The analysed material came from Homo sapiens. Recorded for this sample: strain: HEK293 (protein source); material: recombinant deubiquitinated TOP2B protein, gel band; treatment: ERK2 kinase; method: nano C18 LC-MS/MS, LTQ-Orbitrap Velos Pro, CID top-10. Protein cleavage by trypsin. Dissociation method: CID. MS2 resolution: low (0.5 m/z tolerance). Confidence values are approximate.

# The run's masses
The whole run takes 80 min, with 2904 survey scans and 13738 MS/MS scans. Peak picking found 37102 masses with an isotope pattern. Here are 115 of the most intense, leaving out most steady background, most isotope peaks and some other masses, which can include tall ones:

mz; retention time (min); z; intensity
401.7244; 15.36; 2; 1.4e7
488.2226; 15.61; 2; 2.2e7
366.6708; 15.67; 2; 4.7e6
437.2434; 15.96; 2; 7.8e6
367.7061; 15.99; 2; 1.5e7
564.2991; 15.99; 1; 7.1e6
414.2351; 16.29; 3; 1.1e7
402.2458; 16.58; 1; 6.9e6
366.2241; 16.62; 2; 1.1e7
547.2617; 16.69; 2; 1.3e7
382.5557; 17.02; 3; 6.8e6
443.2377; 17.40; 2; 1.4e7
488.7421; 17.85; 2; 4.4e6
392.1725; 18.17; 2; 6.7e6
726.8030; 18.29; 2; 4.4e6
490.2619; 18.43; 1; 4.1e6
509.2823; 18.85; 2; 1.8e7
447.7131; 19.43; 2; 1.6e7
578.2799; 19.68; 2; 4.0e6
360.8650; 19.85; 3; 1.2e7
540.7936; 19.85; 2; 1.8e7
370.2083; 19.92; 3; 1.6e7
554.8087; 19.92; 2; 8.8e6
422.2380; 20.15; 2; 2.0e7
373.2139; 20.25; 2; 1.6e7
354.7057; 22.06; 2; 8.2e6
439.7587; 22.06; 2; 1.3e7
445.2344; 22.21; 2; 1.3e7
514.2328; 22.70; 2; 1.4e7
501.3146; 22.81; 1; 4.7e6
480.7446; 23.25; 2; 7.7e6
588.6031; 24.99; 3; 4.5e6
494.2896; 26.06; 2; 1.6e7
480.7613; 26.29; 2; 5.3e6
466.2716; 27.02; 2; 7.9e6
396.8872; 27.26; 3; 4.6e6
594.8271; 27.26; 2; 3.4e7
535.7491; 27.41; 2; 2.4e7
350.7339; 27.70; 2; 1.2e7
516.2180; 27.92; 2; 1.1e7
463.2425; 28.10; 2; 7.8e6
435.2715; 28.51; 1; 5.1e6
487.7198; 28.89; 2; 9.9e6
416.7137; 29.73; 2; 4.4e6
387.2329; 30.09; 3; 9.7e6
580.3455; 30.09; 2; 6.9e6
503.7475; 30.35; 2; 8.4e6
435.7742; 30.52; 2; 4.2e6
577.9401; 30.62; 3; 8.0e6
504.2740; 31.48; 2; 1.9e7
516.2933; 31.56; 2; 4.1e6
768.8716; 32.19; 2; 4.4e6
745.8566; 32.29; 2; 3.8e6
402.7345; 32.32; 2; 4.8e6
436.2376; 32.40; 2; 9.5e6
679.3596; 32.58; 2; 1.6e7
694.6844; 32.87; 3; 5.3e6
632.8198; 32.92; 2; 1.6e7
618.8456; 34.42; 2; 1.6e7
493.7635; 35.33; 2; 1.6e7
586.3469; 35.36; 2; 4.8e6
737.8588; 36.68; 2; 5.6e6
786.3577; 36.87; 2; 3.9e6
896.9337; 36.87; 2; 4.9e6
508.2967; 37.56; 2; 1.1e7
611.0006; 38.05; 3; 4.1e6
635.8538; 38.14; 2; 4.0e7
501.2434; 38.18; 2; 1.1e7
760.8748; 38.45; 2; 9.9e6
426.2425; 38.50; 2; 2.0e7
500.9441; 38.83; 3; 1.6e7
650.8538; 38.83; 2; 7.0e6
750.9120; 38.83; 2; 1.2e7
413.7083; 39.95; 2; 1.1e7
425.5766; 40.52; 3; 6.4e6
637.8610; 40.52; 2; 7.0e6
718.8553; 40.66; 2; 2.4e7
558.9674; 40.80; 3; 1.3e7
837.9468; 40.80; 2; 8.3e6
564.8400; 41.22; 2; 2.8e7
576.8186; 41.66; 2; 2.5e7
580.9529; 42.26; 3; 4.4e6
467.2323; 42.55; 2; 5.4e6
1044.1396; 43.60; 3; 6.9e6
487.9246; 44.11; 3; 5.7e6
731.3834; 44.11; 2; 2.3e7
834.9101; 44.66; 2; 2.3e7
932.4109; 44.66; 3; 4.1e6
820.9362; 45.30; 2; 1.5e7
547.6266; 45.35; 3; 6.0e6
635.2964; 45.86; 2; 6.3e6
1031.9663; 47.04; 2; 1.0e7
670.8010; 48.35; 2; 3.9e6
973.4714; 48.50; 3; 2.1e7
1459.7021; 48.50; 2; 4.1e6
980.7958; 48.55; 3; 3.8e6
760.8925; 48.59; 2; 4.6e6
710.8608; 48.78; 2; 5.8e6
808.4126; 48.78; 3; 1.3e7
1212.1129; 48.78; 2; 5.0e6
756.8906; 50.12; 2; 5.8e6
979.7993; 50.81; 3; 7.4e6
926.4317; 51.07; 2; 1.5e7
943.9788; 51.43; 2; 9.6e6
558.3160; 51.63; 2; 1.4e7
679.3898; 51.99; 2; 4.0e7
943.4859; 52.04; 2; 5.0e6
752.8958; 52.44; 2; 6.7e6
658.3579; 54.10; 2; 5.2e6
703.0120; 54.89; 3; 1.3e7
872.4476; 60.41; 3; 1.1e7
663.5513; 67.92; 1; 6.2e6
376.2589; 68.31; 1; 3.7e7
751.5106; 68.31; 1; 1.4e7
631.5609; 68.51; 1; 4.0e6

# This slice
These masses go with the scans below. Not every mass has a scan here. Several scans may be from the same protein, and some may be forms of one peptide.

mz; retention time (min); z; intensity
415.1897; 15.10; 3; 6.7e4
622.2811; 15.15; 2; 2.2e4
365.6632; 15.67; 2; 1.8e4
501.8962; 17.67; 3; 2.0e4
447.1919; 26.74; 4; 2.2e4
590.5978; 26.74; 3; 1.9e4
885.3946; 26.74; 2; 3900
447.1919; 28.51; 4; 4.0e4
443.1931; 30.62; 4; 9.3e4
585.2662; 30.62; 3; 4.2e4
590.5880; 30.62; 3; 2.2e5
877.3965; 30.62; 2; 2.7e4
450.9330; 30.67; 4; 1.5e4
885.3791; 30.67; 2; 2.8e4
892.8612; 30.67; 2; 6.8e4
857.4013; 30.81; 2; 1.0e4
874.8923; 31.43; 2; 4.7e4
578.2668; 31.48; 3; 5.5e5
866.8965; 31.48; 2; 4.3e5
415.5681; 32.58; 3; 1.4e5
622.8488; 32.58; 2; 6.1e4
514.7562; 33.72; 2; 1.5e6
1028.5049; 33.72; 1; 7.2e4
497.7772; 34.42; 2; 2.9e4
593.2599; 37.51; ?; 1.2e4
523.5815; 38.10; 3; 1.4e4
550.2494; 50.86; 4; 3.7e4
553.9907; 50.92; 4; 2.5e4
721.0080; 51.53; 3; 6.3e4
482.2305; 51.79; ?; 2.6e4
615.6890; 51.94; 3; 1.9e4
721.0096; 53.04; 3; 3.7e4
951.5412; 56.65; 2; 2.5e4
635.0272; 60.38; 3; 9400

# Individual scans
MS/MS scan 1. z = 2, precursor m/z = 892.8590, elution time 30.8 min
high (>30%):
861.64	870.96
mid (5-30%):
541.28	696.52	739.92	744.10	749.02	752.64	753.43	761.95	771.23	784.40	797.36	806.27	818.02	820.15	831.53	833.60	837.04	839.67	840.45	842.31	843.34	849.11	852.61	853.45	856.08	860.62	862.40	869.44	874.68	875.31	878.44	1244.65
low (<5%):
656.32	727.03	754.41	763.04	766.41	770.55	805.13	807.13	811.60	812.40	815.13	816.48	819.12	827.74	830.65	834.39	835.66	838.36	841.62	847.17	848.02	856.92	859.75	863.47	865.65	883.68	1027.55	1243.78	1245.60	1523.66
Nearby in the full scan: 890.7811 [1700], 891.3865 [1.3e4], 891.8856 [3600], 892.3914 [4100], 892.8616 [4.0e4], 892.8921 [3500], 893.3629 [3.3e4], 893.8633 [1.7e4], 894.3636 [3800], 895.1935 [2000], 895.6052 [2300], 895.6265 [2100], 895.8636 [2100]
Matched peaks: y(5) = 541.28 | y(6) = 656.32 | y(13)-H2O(2+) = 761.95 | y(7)-H2O = 766.41 | y(7) = 784.40 | b(14)(2+) = 820.15 | b(7)-NH3 = 869.44 | y(9) = 1027.55 | y(13)-NH3 = 1523.66
Top hit: IMIMTDQDQDGSHIK and an iron(III) ion in place of three protons (+52.911 Da), position not fixed by the fragments, tentative
Protein: DNA topoisomerase 2-beta (TOP2B, Q02880) (or a close relative), if the peptide is right

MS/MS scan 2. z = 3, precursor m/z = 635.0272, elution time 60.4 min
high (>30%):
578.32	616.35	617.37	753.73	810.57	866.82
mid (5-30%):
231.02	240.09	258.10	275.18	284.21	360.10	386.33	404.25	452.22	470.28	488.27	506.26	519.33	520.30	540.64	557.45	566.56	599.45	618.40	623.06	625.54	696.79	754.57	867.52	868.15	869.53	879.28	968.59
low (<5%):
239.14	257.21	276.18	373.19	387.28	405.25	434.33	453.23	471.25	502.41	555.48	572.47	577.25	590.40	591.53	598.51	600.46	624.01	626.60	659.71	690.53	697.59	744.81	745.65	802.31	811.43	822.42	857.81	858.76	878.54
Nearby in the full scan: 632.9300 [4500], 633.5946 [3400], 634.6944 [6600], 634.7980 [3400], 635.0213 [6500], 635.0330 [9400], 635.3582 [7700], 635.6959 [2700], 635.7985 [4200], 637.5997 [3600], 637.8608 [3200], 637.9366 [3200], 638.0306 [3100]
Matched peaks: b(3) = 284.21 | y(3) = 373.19 | y(9)(2+) = 566.56 | y(14)(3+) = 578.32 | y(15)(3+) = 616.35 | y(10)(2+) = 623.06 | y(11)(2+) = 696.79 | y(12)(2+) = 753.73 | y(13)(2+) = 810.57 | b(14)(2+) = 822.42 | y(14)(2+) = 866.82
Top hit: GLLIN(deam)FIHHNWPSLLK, tentative; alternatively GLLINFIHHN(deam)WPSLLK, tentative
Too few site-determining ions to place the modification firmly.
Protein: DNA topoisomerase 2-beta (TOP2B, Q02880)

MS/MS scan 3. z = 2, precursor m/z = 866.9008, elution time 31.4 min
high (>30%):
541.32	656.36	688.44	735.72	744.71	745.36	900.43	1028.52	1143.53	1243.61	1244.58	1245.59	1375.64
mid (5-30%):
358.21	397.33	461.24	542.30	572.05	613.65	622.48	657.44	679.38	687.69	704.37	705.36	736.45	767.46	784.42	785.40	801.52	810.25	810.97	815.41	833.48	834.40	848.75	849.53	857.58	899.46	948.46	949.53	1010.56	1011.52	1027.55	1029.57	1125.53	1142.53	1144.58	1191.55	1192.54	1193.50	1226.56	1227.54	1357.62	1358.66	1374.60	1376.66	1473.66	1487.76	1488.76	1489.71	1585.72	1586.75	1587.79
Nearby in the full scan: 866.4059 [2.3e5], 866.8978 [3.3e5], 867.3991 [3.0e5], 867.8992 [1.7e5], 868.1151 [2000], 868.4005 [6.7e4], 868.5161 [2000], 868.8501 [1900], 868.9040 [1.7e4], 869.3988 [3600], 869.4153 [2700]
Matched peaks: b(3) = 358.21 | y(3) = 397.33 | a(4) = 461.24 | y(5) = 541.32 | y(5) iso1 = 542.30 | y(6) = 656.36 | y(6) iso1 = 657.44 | y(12)(2+) = 688.44 | b(6) = 705.36 | y(13)(2+) = 744.71 | y(7) = 785.40 | y(14)-H2O(2+) = 801.52 | b(7)-H2O = 815.41 | b(7) = 833.48 | y(8) = 900.43 | b(8) = 948.46 | b(8) iso1 = 949.53 | y(9)-NH3 = 1011.52 | y(9) = 1028.52 | y(9) iso1 = 1029.57 | y(10)-H2O = 1125.53 | y(10) = 1143.53 | y(10) iso1 = 1144.58 | b(10) = 1192.54 | b(10) iso1 = 1193.50 | y(11)-H2O = 1226.56 | y(11) = 1244.58 | y(11) iso1 = 1245.59 | y(12)-H2O = 1357.62 | y(12)-H2O iso1 = 1358.66 | y(12) = 1375.64 | y(12) iso1 = 1376.66 | b(13) = 1473.66 | y(13) = 1488.76 | y(13) iso1 = 1489.71 | b(14) = 1586.75 | b(14) iso1 = 1587.79
Top hit: IMIMTDQDQ(deam)DGSHIK, good; alternatively IMIMTDQ(deam)DQDGSHIK, speculative
Too few site-determining ions to place the modification firmly.
Protein: DNA topoisomerase 2-beta (TOP2B, Q02880) (or a close relative)

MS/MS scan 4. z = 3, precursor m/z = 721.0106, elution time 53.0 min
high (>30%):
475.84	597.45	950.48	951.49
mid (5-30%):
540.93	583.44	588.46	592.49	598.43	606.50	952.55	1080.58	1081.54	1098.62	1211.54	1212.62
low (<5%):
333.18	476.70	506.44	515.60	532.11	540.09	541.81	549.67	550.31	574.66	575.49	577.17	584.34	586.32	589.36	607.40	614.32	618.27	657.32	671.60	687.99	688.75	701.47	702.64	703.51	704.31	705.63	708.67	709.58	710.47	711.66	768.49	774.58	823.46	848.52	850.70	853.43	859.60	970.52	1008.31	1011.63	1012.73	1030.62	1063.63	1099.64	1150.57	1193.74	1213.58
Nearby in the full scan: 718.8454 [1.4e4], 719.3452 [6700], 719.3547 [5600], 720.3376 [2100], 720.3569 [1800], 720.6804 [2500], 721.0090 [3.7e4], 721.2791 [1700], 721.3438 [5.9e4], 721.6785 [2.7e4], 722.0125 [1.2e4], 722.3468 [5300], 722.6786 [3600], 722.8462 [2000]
Matched peaks: y(2) = 333.18 | y(7)(2+) = 475.84 | b(8)(2+) = 506.44 | b(9)-H2O(2+) = 540.93 | y(4) = 577.17 | b(10)-H2O(2+) or b(5)-NH3 = 597.45 | b(10)(2+) = 606.50 | b(5) = 614.32 | b(6) = 701.47 | b(12)-H2O(2+) = 710.47 | b(7) = 848.52 | y(6) = 853.43 | y(7) = 950.48 | y(7) iso1 = 951.49 | b(16)(2+) = 1008.31 | b(8) = 1011.63 | b(8) iso1 = 1012.73 | b(9)-H2O = 1080.58 | b(9) = 1098.62 | b(9) iso1 = 1099.64 | b(10) = 1211.54 | b(10) iso1 = 1212.62
Top hit: N(deam)KQELSFYSIPEFDEWK, tentative; alternatively NKQ(deam)ELSFYSIPEFDEWK, tentative
Too few site-determining ions to place the modification firmly.
Protein: DNA topoisomerase 2-beta (TOP2B, Q02880)

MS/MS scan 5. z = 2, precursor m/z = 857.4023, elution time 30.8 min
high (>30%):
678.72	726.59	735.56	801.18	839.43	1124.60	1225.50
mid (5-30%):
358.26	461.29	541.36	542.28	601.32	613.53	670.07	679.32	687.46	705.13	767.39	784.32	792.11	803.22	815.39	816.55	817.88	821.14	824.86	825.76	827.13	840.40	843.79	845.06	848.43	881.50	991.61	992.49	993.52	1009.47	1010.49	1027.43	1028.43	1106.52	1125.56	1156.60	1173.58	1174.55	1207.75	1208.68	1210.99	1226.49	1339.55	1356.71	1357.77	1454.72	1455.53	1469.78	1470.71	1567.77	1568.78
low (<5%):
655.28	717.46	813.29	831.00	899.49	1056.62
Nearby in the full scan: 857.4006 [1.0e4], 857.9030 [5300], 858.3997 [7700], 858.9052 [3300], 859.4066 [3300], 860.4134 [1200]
Relative to scan 3, this peptide measures about 19.00 Da lighter. Recurring here: scan 3's b(3) and y(5). Moved by the same mass: that scan's b(10) to 1173.58, b(13) to 1454.72, b(14) to 1567.77, y(8) to 881.50, y(9) to 1009.47.
Matched peaks: b(3) = 358.26 | a(4) = 461.29 | y(5) = 541.36 | y(5) iso1 = 542.28 | y(11)(2+) = 613.53 | y(12)-H2O(2+) = 670.07 | y(12)(2+) = 678.72 | b(6)-H2O = 687.46 | y(13)-H2O(2+) = 726.59 | y(13)(2+) = 735.56 | y(7)-NH3 = 767.39 | y(7) = 784.32 | y(14)-H2O(2+) = 792.11 | y(14)(2+) = 801.18 | b(7)-H2O = 815.39 | prec-H2O(2+) = 848.43 | y(8) = 881.50 | y(9)-H2O = 991.61 | y(9)-NH3 = 992.49 | y(9)-NH3 iso1 = 993.52 | y(9) = 1009.47 | y(9) iso1 = 1010.49 | y(10)-H2O = 1106.52 | y(10) = 1124.60 | y(10) iso1 = 1125.56 | b(10)-NH3 = 1156.60 | b(10) = 1173.58 | b(10) iso1 = 1174.55 | y(11)-H2O = 1207.75 | y(11)-NH3 = 1208.68 | y(11) = 1225.50 | y(11) iso1 = 1226.49 | y(12)-NH3 = 1339.55 | y(12) = 1356.71 | y(12) iso1 = 1357.77 | b(13) = 1454.72 | y(13) = 1469.78 | y(13) iso1 = 1470.71 | b(14) = 1567.77 | b(14) iso1 = 1568.78
Top hit: IMIMTDQD(-h2o)QDGSHIK, tentative; alternatively IMIMTD(-h2o)QDQDGSHIK, speculative
Too few site-determining ions to place the modification firmly.
Protein: DNA topoisomerase 2-beta (TOP2B, Q02880) (or a close relative), if the peptide is right

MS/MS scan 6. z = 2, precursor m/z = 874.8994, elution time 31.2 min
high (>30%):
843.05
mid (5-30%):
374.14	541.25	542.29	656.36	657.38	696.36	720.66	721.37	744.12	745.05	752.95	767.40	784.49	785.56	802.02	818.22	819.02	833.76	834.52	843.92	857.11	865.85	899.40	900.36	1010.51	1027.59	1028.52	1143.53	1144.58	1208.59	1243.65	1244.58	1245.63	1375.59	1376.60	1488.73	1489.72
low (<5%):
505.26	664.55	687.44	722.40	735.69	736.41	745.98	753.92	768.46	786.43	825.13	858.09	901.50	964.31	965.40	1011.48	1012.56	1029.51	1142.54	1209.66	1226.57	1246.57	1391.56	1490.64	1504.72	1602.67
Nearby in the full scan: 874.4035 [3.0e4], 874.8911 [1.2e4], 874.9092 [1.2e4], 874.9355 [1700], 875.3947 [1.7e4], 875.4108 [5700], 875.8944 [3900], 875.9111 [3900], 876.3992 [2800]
Matched peaks: b(3) = 374.14 | b(4) = 505.26 | y(5) = 541.25 | y(5) iso1 = 542.29 | y(6) = 656.36 | b(6) = 721.37 | b(6) iso1 = 722.40 | y(13)(2+) = 745.05 | y(7)-H2O = 767.40 | b(8) = 964.31 | y(9)-H2O = 1010.51 | y(9) = 1028.52 | y(9) iso1 = 1029.51 | y(10) = 1143.53 | y(10) iso1 = 1144.58 | b(10) = 1208.59 | b(10) iso1 = 1209.66 | y(11)-H2O = 1226.57 | y(11) = 1244.58 | y(11) iso1 = 1245.63 | y(12) = 1375.59 | y(12) iso1 = 1376.60 | y(13) = 1488.73 | b(14) = 1602.67
Top hit: IM(ox)IMTDQDQ(deam)DGSHIK, speculative; alternatively IMIM(ox)TDQ(deam)DQDGSHIK, speculative; alternatively IM(ox)IMTDQ(deam)DQDGSHIK, speculative
Too few site-determining ions to place the modification firmly.
Protein: DNA topoisomerase 2-beta (TOP2B, Q02880) (or a close relative)

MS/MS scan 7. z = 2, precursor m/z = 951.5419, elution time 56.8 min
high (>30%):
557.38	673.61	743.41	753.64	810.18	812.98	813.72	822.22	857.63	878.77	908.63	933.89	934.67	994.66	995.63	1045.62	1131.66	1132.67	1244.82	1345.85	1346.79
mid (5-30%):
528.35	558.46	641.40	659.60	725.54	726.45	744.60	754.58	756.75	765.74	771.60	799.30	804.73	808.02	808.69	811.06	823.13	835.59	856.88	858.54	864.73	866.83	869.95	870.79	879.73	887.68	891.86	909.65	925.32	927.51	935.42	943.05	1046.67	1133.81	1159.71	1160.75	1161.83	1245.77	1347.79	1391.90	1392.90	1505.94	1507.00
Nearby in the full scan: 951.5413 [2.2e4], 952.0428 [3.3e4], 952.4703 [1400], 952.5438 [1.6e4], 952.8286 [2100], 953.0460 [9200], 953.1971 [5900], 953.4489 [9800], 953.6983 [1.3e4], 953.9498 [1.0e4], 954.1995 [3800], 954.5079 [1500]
Matched peaks: y(5) = 557.38 | y(5) iso1 = 558.46 | b(6)-NH3 = 641.40 | b(11)(2+) = 673.61 | y(6)-H2O = 725.54 | y(6) = 743.41 | y(6) iso1 = 744.60 | y(12)(2+) or b(7)-H2O = 753.64 | b(7) = 771.60 | y(13)(2+) = 810.18 | b(14)(2+) = 822.22 | y(7) = 857.63 | y(7) iso1 = 858.54 | y(14)(2+) = 866.83 | b(15)(2+) = 878.77 | b(8) = 908.63 | b(8) iso1 = 909.65 | y(8) = 994.66 | y(8) iso1 = 995.63 | b(9) = 1045.62 | b(9) iso1 = 1046.67 | y(9) = 1131.66 | y(9) iso1 = 1132.67 | b(10) = 1159.71 | y(10) = 1244.82 | y(10) iso1 = 1245.77 | b(11) = 1345.85 | b(11) iso1 = 1346.79 | y(11) = 1391.90 | y(11) iso1 = 1392.90 | y(12) = 1505.94 | y(12) iso1 = 1507.00
Top hit: GLLINFIHHNWPSLLK, firm
Protein: DNA topoisomerase 2-beta (TOP2B, Q02880)

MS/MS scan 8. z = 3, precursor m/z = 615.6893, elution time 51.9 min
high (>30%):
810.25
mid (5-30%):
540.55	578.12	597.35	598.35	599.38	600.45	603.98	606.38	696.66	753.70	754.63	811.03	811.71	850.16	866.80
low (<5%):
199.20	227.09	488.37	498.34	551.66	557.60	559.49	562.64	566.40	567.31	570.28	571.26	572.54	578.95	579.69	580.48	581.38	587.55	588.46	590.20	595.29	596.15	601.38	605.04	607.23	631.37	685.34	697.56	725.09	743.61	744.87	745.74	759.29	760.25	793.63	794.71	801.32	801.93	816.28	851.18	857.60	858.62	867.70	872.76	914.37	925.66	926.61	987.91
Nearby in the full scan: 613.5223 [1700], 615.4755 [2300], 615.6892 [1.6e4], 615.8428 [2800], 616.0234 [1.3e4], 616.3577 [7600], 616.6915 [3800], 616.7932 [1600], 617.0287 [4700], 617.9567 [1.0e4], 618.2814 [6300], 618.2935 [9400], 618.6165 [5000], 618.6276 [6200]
Compared with scan 7, the neutral mass is about 57.02 Da lighter. The peaks in common include scan 7's y(13)(2+) and y(14)(2+). Moved by the same mass, divided by the ion's charge: that scan's b(15)(2+) to 850.16 (b(14)(2+) here).
Matched peaks: a(2) = 199.20 | b(2) = 227.09 | y(13)(3+) = 540.55 | y(9)(2+) = 566.40 | y(14)(3+) = 578.12 | y(12)(2+) = 753.70 | y(13)(2+) = 810.25 | b(14)(2+) = 850.16 | y(14)(2+) = 866.80
Top hit: LLINFIHHNWPSLLK, firm
Protein: DNA topoisomerase 2-beta (TOP2B, Q02880)

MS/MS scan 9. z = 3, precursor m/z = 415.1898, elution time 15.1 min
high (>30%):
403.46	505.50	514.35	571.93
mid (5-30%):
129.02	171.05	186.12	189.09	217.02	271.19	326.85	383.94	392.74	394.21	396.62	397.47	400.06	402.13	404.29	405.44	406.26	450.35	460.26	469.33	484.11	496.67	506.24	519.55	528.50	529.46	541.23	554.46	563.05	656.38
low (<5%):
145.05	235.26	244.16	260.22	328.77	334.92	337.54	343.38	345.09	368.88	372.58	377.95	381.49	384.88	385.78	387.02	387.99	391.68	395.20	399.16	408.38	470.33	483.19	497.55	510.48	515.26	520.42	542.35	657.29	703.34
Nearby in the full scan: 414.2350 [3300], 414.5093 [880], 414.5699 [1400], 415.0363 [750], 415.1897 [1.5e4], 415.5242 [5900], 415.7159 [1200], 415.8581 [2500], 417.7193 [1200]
Compared with scan 3, this peptide measures about 489.24 Da lighter. Shared peaks include that scan's y(3), y(5) and y(6). Moved by the same mass: that scan's b(10) to 703.34 (b(6) here).
Matched peaks: a(2) = 189.09 | b(2) = 217.02 | y(2) = 260.22 | y(5)(2+) = 271.19 | b(3) = 345.09 | y(7)-H2O(2+) = 383.94 | y(7)(2+) = 392.74 | y(3) = 397.47 | y(8)(2+) = 450.35 | b(4) = 460.26 | y(9)-H2O(2+) = 505.50 | y(9)(2+) = 514.35 | y(5) = 541.23 | y(5) iso1 = 542.35 | y(10)(2+) = 571.93 | y(6) = 656.38 | y(6) iso1 = 657.29 | b(6) = 703.34
Top hit: TDQDQDGSHIK, firm
Protein: DNA topoisomerase 2-beta (TOP2B, Q02880) (or a close relative)

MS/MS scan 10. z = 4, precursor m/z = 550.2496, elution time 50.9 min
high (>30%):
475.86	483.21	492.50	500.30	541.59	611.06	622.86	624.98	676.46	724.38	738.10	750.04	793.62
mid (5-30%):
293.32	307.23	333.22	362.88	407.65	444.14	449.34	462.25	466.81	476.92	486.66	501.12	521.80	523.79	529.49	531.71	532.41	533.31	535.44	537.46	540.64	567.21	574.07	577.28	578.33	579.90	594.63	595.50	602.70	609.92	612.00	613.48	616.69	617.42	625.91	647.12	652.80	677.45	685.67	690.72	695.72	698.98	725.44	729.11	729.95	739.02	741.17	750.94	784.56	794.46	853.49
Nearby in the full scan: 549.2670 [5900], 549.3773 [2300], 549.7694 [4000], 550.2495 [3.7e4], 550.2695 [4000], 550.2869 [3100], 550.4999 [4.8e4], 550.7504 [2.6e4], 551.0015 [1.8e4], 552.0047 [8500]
Matched peaks: none made
Top hit: not identified

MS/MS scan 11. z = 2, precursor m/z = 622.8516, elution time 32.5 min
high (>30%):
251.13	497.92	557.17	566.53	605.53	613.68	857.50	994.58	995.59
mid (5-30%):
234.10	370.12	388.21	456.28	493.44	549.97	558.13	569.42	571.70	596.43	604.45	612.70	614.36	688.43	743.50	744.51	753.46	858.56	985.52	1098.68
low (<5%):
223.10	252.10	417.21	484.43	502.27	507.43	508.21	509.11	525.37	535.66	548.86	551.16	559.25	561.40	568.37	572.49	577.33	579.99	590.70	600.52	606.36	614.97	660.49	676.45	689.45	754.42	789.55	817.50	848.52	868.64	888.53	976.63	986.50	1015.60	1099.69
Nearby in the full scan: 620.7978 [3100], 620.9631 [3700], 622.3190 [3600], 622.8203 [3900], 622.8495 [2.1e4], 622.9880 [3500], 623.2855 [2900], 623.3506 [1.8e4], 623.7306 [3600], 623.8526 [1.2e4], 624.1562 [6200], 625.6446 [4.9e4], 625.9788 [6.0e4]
Relative to scan 7, the neutral mass is about 657.38 Da lighter. Shared peaks include scan 7's y(6), y(7) and y(8). Moved by the same mass, divided by the ion's charge: that scan's b(8) to 251.13 (b(2) here), b(9) to 388.21 (b(3) here), b(10) to 502.27 (b(4) here), b(11) to 688.43 (b(5) here), b(15)(2+) to 549.97 (b(9)(2+) here).
Matched peaks: a(2) = 223.10 | b(2) = 251.13 | b(3)-H2O = 370.12 | b(3) = 388.21 | y(8)(2+) = 497.92 | b(4) = 502.27 | b(9)(2+) = 549.97 | y(9)(2+) = 566.53 | prec-H2O(2+) = 613.68 | b(5) = 688.43 | b(5) iso1 = 689.45 | y(6) = 743.50 | y(6) iso1 = 744.51 | y(7) = 857.50 | y(7) iso1 = 858.56 | y(8)-H2O = 976.63 | b(8) = 985.52 | b(8) iso1 = 986.50 | y(8) = 994.58 | y(8) iso1 = 995.59 | b(9) = 1098.68 | b(9) iso1 = 1099.69
Top hit: IHHNWPSLLK, firm
Protein: DNA topoisomerase 2-beta (TOP2B, Q02880)

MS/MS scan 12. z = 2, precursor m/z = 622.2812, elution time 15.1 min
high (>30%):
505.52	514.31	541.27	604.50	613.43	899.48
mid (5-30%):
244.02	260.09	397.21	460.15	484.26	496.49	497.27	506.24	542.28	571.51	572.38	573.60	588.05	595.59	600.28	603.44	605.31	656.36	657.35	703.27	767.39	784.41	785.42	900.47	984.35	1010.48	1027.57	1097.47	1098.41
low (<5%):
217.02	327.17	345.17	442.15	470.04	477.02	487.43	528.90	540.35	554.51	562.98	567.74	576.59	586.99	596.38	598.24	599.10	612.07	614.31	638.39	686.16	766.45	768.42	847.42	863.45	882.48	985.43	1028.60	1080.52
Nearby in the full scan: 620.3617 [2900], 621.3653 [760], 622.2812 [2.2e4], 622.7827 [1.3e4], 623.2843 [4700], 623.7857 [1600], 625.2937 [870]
Same neutral mass as scan 9, at another charge and at about the same time. Shared peaks include that scan's b(3), b(4), b(6), y(2), y(3), y(5), y(6) and y(9)(2+).
Matched peaks: b(2) = 217.02 | y(2) = 260.09 | b(3)-H2O = 327.17 | b(3) = 345.17 | y(3) = 397.21 | b(4)-H2O = 442.15 | b(4) = 460.15 | y(4) = 484.26 | y(9)(2+) = 514.31 | y(5) = 541.27 | y(5) iso1 = 542.28 | prec-H2O(2+) = 613.43 | y(6)-H2O = 638.39 | y(6) = 656.36 | y(6) iso1 = 657.35 | b(6)-NH3 = 686.16 | b(6) = 703.27 | y(7)-H2O = 766.45 | y(7)-NH3 = 767.39 | y(7)-NH3 iso1 = 768.42 | y(7) = 784.41 | y(7) iso1 = 785.42 | b(8) = 847.42 | y(8)-NH3 = 882.48 | y(8) = 899.48 | y(8) iso1 = 900.47 | b(9) = 984.35 | b(9) iso1 = 985.43 | y(9)-NH3 = 1010.48 | y(9) = 1027.57 | y(9) iso1 = 1028.60 | b(10)-NH3 = 1080.52 | b(10) = 1097.47 | b(10) iso1 = 1098.41
Top hit: TDQDQDGSHIK, firm
Protein: DNA topoisomerase 2-beta (TOP2B, Q02880) (or a close relative)

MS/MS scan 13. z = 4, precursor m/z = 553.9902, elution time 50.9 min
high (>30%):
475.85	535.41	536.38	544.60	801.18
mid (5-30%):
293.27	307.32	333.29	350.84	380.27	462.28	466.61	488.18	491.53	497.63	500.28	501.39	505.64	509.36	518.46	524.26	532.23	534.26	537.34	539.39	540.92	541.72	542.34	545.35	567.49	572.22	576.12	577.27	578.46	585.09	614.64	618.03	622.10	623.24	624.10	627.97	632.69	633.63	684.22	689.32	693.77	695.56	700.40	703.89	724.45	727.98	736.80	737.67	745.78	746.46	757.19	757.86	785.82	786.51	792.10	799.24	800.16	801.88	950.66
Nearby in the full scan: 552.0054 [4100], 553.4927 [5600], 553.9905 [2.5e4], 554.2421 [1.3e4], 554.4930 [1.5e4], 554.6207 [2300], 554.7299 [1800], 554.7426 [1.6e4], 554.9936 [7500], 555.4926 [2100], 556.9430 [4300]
Matched peaks: none made
Top hit: none found

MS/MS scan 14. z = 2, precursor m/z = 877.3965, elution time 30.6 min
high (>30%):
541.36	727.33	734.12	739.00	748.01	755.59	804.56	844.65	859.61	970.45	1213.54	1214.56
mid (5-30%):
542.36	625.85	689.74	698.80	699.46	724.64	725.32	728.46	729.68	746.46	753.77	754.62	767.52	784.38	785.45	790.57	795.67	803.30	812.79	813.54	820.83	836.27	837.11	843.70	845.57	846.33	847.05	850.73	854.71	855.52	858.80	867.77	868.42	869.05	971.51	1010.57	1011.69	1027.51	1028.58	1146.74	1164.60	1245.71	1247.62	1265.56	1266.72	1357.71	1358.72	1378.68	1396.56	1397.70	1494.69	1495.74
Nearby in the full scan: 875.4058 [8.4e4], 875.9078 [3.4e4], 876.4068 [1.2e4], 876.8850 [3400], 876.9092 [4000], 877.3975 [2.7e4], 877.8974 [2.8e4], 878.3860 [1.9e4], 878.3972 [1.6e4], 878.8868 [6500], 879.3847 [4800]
Compared with scan 3, the neutral mass is about 20.99 Da heavier. Shared peaks include that scan's y(5). Shifted by that mass: scan 3's b(10) to 1213.54, b(13) to 1494.69, y(10) to 1164.60, y(11) to 1265.56, y(12) to 1396.56.
Matched peaks: y(5) = 541.36 | y(5) iso1 = 542.36 | y(12)-H2O(2+) = 689.74 | y(12)(2+) = 698.80 | b(6) = 727.33 | b(6) iso1 = 728.46 | b(13)(2+) = 748.01 | y(13)(2+) = 755.59 | y(7) = 784.38 | y(7) iso1 = 785.45 | b(14)(2+) = 804.56 | y(14)(2+) = 820.83 | b(7) = 855.52 | prec-H2O(2+) = 868.42 | b(8) = 970.45 | b(8) iso1 = 971.51 | y(9) = 1027.51 | y(9) iso1 = 1028.58 | y(10) = 1164.60 | b(10) = 1213.54 | b(10) iso1 = 1214.56 | y(11) = 1265.56 | y(11) iso1 = 1266.72 | b(12) = 1357.71 | b(12) iso1 = 1358.72 | y(12)-H2O = 1378.68 | y(12) = 1396.56 | y(12) iso1 = 1397.70 | b(13) = 1494.69 | b(13) iso1 = 1495.74
Top hit: IMIMTDQDQDGSHIK + a sodium ion in place of a proton (+21.982 Da) (site open), good
Protein: DNA topoisomerase 2-beta (TOP2B, Q02880) (or a close relative)

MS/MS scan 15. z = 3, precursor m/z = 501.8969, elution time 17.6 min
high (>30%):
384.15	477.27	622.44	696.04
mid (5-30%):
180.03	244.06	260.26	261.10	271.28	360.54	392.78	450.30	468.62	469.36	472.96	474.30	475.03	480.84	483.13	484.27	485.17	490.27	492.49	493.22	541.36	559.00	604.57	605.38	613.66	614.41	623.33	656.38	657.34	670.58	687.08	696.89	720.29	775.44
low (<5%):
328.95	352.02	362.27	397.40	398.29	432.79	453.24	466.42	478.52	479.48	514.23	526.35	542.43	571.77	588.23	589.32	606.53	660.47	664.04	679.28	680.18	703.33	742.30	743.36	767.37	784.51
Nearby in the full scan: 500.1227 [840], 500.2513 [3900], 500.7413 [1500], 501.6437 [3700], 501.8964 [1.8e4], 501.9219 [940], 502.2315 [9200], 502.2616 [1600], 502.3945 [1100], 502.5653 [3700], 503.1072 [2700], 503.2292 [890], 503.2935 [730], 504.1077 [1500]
Compared with scan 12, the neutral mass is about 260.12 Da heavier. The peaks in common include that scan's y(2), y(3), y(4), y(5), y(6) and y(7). Moved by the same mass: that scan's b(2) to 477.27 (b(4) here), b(3) to 605.38 (b(5) here), b(4) to 720.29 (b(6) here).
Matched peaks: y(2) = 260.26 | b(2) = 261.10 | b(6)(2+) = 360.54 | b(3) = 362.27 | y(7)(2+) = 392.78 | y(3) = 397.40 | y(8)(2+) = 450.30 | b(4) = 477.27 | y(4) = 484.27 | y(4) iso1 = 485.17 | y(5) = 541.36 | y(5) iso1 = 542.43 | y(10)(2+) = 571.77 | b(5)-NH3 = 588.23 | b(5) = 605.38 | b(5) iso1 = 606.53 | y(11)(2+) = 622.44 | y(6) = 656.38 | y(6) iso1 = 657.34 | b(12)(2+) = 679.28 | y(12)-H2O(2+) = 687.08 | y(12)(2+) = 696.04 | b(6) = 720.29 | y(7) = 784.51
Top hit: IM(ox)TDQDQDGSHIK, firm
Protein: DNA topoisomerase 2-beta (TOP2B, Q02880) (or a close relative)

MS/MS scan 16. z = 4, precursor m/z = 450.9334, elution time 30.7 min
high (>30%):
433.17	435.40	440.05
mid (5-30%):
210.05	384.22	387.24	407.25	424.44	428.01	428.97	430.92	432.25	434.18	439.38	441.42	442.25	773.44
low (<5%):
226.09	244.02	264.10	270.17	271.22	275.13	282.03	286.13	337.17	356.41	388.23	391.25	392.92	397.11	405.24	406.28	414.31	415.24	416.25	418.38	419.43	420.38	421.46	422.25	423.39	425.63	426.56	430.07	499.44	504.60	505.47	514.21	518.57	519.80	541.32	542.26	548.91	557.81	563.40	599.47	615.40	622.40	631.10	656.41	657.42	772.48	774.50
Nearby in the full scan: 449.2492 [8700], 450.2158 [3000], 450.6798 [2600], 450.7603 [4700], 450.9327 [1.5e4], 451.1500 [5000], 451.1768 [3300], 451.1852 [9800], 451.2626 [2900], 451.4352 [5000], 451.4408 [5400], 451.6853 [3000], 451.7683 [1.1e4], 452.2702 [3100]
Matched peaks: none made
Top hit: not identified

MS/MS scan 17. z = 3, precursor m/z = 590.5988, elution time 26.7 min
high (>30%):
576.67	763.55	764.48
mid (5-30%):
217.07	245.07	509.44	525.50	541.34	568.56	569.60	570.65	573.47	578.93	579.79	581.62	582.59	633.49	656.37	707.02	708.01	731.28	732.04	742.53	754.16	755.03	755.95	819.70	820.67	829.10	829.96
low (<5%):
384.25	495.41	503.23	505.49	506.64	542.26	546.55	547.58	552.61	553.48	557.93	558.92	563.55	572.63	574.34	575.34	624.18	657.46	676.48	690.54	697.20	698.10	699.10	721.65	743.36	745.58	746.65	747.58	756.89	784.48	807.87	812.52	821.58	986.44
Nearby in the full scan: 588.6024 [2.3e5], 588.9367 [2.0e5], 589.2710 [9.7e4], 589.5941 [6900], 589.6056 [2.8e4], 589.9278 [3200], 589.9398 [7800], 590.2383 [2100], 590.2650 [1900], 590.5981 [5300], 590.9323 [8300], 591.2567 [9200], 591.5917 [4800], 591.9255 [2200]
Compared with scan 14, this peptide measures about 16.00 Da heavier. The peaks in common include scan 14's y(5) and y(7). Shifted by that mass, divided by the ion's charge: scan 14's b(8) to 986.44, b(14)(2+) to 812.52, y(12)(2+) to 707.02, y(13)(2+) to 763.55, y(14)(2+) to 829.10.
Matched peaks: a(2) = 217.07 | b(2) = 245.07 | y(13)(3+) = 509.44 | y(5) = 541.34 | y(5) iso1 = 542.26 | y(10)(2+) = 582.59 | y(11)(2+) = 633.49 | y(6) = 656.37 | y(6) iso1 = 657.46 | y(12)(2+) = 707.02 | y(13)(2+) = 763.55 | y(7) = 784.48 | b(14)(2+) = 812.52 | y(14)(2+) = 829.10 | b(8) = 986.44
Top hit: IMIM(ox)TDQDQDGSHIK with a sodium ion in place of a proton (+21.982 Da) (unlocalised), good
Protein: DNA topoisomerase 2-beta (TOP2B, Q02880) (or a close relative)

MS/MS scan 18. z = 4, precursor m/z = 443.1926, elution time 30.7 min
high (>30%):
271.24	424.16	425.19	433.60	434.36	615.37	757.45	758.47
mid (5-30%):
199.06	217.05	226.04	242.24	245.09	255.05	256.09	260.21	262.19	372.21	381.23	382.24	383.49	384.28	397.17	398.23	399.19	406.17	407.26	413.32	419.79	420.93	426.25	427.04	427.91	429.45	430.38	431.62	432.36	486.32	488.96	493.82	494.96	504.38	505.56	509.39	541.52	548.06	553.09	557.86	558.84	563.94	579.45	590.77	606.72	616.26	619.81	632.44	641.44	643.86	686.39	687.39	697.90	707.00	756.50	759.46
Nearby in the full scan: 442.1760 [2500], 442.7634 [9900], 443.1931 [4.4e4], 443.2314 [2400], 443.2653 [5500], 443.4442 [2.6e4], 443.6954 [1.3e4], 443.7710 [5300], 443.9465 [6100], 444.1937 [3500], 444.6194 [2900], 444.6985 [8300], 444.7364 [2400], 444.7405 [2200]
Against scan 9, this peptide measures about 526.19 Da heavier. The peaks in common include scan 9's y(2), y(3) and y(5)(2+).
Matched peaks: a(2) = 217.05 | y(2)-H2O = 242.24 | b(2) = 245.09 | y(2) = 260.21 | y(5)(2+) = 271.24 | y(3) = 397.17 | y(3) iso1 = 398.23 | b(8)(2+) = 493.82 | y(13)(3+) = 509.39 | b(9)(2+) = 557.86 | y(10)(2+) = 590.77 | b(10)(2+) = 615.37 | y(11)(2+) = 641.44 | b(11)(2+) = 643.86 | y(12)(2+) = 707.00
Top hit: IMIMTDQDQDGSHIK + a calcium ion in place of two protons (+37.947 Da) (site open), good
Protein: DNA topoisomerase 2-beta (TOP2B, Q02880) (or a close relative)

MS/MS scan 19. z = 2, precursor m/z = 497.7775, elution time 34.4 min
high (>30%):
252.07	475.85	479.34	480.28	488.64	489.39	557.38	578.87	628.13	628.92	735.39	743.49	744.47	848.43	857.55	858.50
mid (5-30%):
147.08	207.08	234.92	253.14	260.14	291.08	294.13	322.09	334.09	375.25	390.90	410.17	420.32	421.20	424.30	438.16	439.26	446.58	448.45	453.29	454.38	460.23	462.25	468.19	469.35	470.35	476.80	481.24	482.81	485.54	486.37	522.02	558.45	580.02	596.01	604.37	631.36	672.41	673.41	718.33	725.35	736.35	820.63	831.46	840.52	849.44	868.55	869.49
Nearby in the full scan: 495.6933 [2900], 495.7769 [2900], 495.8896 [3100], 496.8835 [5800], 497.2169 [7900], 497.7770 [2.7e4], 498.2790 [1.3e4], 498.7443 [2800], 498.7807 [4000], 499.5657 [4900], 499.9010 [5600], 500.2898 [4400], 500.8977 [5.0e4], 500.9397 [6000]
Relative to scan 11, this peptide measures about 250.15 Da lighter. Shared peaks include that scan's y(6) and y(7). Shifted by that mass: that scan's b(4) to 252.07 (b(2) here), b(5) to 438.16 (b(3) here), b(8) to 735.39 (b(6) here), b(9) to 848.43 (b(7) here).
Matched peaks: y(1) = 147.08 | b(2) = 252.07 | y(2) = 260.14 | a(3) = 410.17 | b(3)-H2O or y(7)-H2O(2+) = 420.32 | b(3) = 438.16 | y(4) = 460.23 | prec-H2O(2+) = 488.64 | y(5) = 557.38 | y(5) iso1 = 558.45 | b(5)-H2O = 604.37 | b(6)-NH3 = 718.33 | b(6) = 735.39 | b(6) iso1 = 736.35 | y(6) = 743.49 | y(6) iso1 = 744.47 | b(7)-NH3 = 831.46 | y(7)-NH3 = 840.52 | b(7) = 848.43 | b(7) iso1 = 849.44 | y(7) = 857.55 | y(7) iso1 = 858.50
Top hit: HNWPSLLK, firm
Protein: DNA topoisomerase 2-beta (TOP2B, Q02880)

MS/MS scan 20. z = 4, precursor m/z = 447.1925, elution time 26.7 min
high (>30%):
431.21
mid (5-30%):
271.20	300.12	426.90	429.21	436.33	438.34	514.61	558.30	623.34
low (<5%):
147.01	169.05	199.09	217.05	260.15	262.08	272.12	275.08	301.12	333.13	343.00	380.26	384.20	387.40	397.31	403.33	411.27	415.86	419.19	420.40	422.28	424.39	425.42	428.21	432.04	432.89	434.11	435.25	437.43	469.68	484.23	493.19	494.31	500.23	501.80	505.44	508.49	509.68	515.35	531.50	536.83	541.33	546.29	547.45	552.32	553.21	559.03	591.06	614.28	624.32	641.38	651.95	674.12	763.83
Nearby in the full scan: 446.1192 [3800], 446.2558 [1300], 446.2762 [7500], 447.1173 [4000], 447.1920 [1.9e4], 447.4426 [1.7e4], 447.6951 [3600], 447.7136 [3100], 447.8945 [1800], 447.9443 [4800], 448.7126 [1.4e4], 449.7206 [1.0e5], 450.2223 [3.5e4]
Relative to scan 18, this peptide measures about 16.00 Da heavier. Recurring here: scan 18's y(5)(2+). Shifted by that mass, divided by the ion's charge: that scan's b(8)(2+) to 501.80, b(10)(2+) to 623.34.
Matched peaks: y(1) = 147.01 | y(5)(2+) = 271.20 | b(8)(2+) = 501.80 | y(14)(3+) = 558.30 | b(10)(2+) = 623.34
Top hit: IMIM(ox)TDQDQDGSHIK with a calcium ion in place of two protons (+37.947 Da); the site is not settled, tentative; alternatively IM(ox)IMTDQDQDGSHIK and a calcium ion in place of two protons (+37.947 Da), position not fixed by the fragments, speculative
Too few site-determining ions to place the modification firmly.
Protein: DNA topoisomerase 2-beta (TOP2B, Q02880) (or a close relative)

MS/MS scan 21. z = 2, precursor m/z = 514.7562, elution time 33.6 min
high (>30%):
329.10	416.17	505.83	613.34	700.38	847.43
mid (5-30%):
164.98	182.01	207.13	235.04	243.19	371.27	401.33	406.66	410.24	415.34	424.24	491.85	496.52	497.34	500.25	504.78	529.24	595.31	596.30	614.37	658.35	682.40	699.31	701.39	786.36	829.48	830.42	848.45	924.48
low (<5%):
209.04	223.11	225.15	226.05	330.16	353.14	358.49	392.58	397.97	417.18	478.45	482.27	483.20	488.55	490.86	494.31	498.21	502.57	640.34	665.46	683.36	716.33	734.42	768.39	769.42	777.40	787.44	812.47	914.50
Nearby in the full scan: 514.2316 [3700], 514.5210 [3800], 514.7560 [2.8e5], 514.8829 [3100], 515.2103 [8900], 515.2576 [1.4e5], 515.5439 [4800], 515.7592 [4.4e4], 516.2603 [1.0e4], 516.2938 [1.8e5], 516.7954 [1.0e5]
Matched peaks: y(1) = 182.01 | b(2)-H2O = 225.15 | b(2)-NH3 = 226.05 | b(2) = 243.19 | y(2) = 329.10 | b(3)-H2O = 353.14 | b(3) = 371.27 | b(7)-H2O(2+) = 415.34 | y(3) = 416.17 | y(3) iso1 = 417.18 | b(7)(2+) = 424.24 | b(4)-H2O = 482.27 | b(4)-NH3 = 483.20 | b(4) = 500.25 | prec-H2O(2+) = 505.83 | y(4) = 529.24 | b(5)-H2O = 595.31 | b(5)-NH3 = 596.30 | b(5) = 613.34 | b(5) iso1 = 614.37 | y(5)-H2O = 640.34 | y(5) = 658.35 | b(6)-H2O = 682.40 | b(6) = 700.38 | b(6) iso1 = 701.39 | y(6)-H2O = 768.39 | y(6) = 786.36 | y(6) iso1 = 787.44 | b(7)-H2O = 829.48 | b(7)-NH3 = 830.42 | b(7) = 847.43 | b(7) iso1 = 848.45
Top hit: NKQELSFY, firm
Protein: DNA topoisomerase 2-beta (TOP2B, Q02880)

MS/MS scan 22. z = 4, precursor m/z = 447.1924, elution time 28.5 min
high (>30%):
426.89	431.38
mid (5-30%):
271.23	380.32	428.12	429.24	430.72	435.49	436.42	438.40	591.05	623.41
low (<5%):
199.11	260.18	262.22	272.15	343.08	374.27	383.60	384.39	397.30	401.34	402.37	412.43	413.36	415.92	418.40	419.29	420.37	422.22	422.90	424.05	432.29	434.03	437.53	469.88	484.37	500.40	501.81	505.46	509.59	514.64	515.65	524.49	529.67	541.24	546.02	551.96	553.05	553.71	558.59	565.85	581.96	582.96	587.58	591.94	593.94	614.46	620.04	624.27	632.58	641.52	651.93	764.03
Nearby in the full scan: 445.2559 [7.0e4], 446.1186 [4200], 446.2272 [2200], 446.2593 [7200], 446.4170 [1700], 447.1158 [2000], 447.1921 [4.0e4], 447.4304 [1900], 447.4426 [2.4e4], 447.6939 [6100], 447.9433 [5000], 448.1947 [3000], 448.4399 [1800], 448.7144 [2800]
Relative to scan 18, this peptide measures about 16.00 Da heavier. Recurring here: that scan's y(2), y(3), y(5)(2+) and y(10)(2+). Shifted by that mass, divided by the ion's charge: scan 18's b(10)(2+) to 623.41.
Matched peaks: y(2) = 260.18 | y(5)(2+) = 271.23 | b(3) = 374.27 | y(3) = 397.30 | y(5) = 541.24 | y(10)(2+) = 591.05 | b(10)(2+) = 623.41
Top hit: IM(ox)IMTDQDQDGSHIK with a calcium ion in place of two protons (+37.947 Da) (unlocalised), fair; alternatively IMIM(ox)TDQDQDGSHIK with a calcium ion in place of two protons (+37.947 Da); the site is not settled, speculative
Too few site-determining ions to place the modification firmly.
Protein: DNA topoisomerase 2-beta (TOP2B, Q02880) (or a close relative)

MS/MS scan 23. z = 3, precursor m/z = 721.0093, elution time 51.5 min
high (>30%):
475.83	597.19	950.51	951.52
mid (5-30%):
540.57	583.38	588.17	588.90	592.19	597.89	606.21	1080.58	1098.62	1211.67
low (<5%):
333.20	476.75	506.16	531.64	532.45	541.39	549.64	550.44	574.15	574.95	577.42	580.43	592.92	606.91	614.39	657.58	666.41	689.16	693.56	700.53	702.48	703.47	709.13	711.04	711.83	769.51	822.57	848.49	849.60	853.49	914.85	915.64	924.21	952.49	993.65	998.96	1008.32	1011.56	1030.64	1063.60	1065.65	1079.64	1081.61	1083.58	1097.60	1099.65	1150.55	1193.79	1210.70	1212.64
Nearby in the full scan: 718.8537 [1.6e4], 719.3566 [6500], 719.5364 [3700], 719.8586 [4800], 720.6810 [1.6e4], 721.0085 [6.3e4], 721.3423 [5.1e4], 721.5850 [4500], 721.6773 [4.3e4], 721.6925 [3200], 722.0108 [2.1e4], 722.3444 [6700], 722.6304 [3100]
Matched peaks: y(7)(2+) = 475.83 | y(8)(2+) = 532.45 | b(10)(2+) = 606.21 | b(5) = 614.39 | y(10)(2+) = 657.58 | b(7) = 848.49 | b(7) iso1 = 849.60 | y(7) = 950.51 | y(7) iso1 = 951.52 | b(8) = 1011.56 | y(8) = 1063.60 | b(9)-H2O = 1080.58 | b(9)-H2O iso1 = 1081.61 | b(9) = 1098.62 | b(9) iso1 = 1099.65 | y(9) = 1150.55 | b(10) = 1211.67 | b(10) iso1 = 1212.64
Top hit: N(deam)KQELSFYSIPEFDEWK, tentative; alternatively NKQ(deam)ELSFYSIPEFDEWK, tentative
Too few site-determining ions to place the modification firmly.
Protein: DNA topoisomerase 2-beta (TOP2B, Q02880)

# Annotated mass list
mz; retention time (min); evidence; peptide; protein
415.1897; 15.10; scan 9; TDQDQDGSHIK; TOP2B (or a close relative)
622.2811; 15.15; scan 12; TDQDQDGSHIK; TOP2B (or a close relative)
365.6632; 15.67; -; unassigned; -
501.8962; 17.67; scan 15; IM(ox)TDQDQDGSHIK; TOP2B (or a close relative)
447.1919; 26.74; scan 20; IMIM(ox)TDQDQDGSHIK + a calcium ion in place of two protons (+37.947 Da) (site open) (site uncertain); TOP2B (or a close relative)
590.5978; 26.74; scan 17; IMIM(ox)TDQDQDGSHIK with a sodium ion in place of a proton (+21.982 Da) (unlocalised); TOP2B (or a close relative)
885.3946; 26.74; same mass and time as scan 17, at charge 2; IMIM(ox)TDQDQDGSHIK with a sodium ion in place of a proton (+21.982 Da) (unlocalised); TOP2B (or a close relative)
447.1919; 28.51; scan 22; IM(ox)IMTDQDQDGSHIK with a calcium ion in place of two protons (+37.947 Da) (unlocalised) (site uncertain); TOP2B (or a close relative)
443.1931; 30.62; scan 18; IMIMTDQDQDGSHIK and a calcium ion in place of two protons (+37.947 Da), position not fixed by the fragments; TOP2B (or a close relative)
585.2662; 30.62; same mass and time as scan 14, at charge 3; IMIMTDQDQDGSHIK and a sodium ion in place of a proton (+21.982 Da), position not fixed by the fragments; TOP2B (or a close relative)
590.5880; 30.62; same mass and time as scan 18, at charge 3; IMIMTDQDQDGSHIK with a calcium ion in place of two protons (+37.947 Da) (unlocalised); TOP2B (or a close relative)
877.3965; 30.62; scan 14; IMIMTDQDQDGSHIK with a sodium ion in place of a proton (+21.982 Da) (unlocalised); TOP2B (or a close relative)
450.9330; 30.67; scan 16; unassigned; -
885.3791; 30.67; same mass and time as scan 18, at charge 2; IMIMTDQDQDGSHIK with a calcium ion in place of two protons (+37.947 Da); the site is not settled; TOP2B (or a close relative)
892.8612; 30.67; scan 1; IMIMTDQDQDGSHIK and an iron(III) ion in place of three protons (+52.911 Da), position not fixed by the fragments (only a guess); TOP2B (or a close relative), if the peptide is right
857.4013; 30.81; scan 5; IMIMTDQD(-h2o)QDGSHIK (uncertain); TOP2B (or a close relative), if the peptide is right
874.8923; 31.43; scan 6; IM(ox)IMTDQDQ(deam)DGSHIK (site uncertain); TOP2B (or a close relative)
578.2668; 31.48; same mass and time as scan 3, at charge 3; IMIMTDQDQ(deam)DGSHIK (site uncertain); TOP2B (or a close relative)
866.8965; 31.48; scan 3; IMIMTDQDQ(deam)DGSHIK (site uncertain); TOP2B (or a close relative)
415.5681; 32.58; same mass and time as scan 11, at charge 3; IHHNWPSLLK; TOP2B
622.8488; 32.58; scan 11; IHHNWPSLLK; TOP2B
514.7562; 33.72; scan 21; NKQELSFY; TOP2B
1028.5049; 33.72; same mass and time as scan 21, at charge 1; NKQELSFY; TOP2B
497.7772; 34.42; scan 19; HNWPSLLK; TOP2B
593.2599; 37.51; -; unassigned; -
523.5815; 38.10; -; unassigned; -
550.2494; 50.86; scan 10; unassigned; -
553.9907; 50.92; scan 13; unassigned; -
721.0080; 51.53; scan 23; N(deam)KQELSFYSIPEFDEWK (site uncertain); TOP2B
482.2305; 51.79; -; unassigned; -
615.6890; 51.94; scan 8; LLINFIHHNWPSLLK; TOP2B
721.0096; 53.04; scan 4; N(deam)KQELSFYSIPEFDEWK (site uncertain); TOP2B
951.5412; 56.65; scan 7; GLLINFIHHNWPSLLK; TOP2B
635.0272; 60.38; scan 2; GLLIN(deam)FIHHNWPSLLK (site uncertain); TOP2B

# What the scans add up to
- Scans 2, 3, 4, 6, 7, 8, 9, 11, 12, 14, 15, 17, 18, 19, 20, 21, 22 and 23: 9 peptides of DNA topoisomerase 2-beta (TOP2B, Q02880). These scans cover residues 557-587 and 604-620 of its 1626 residues. 3 of the peptides could also come from a close relative. Scans 1 and 5 may belong here too.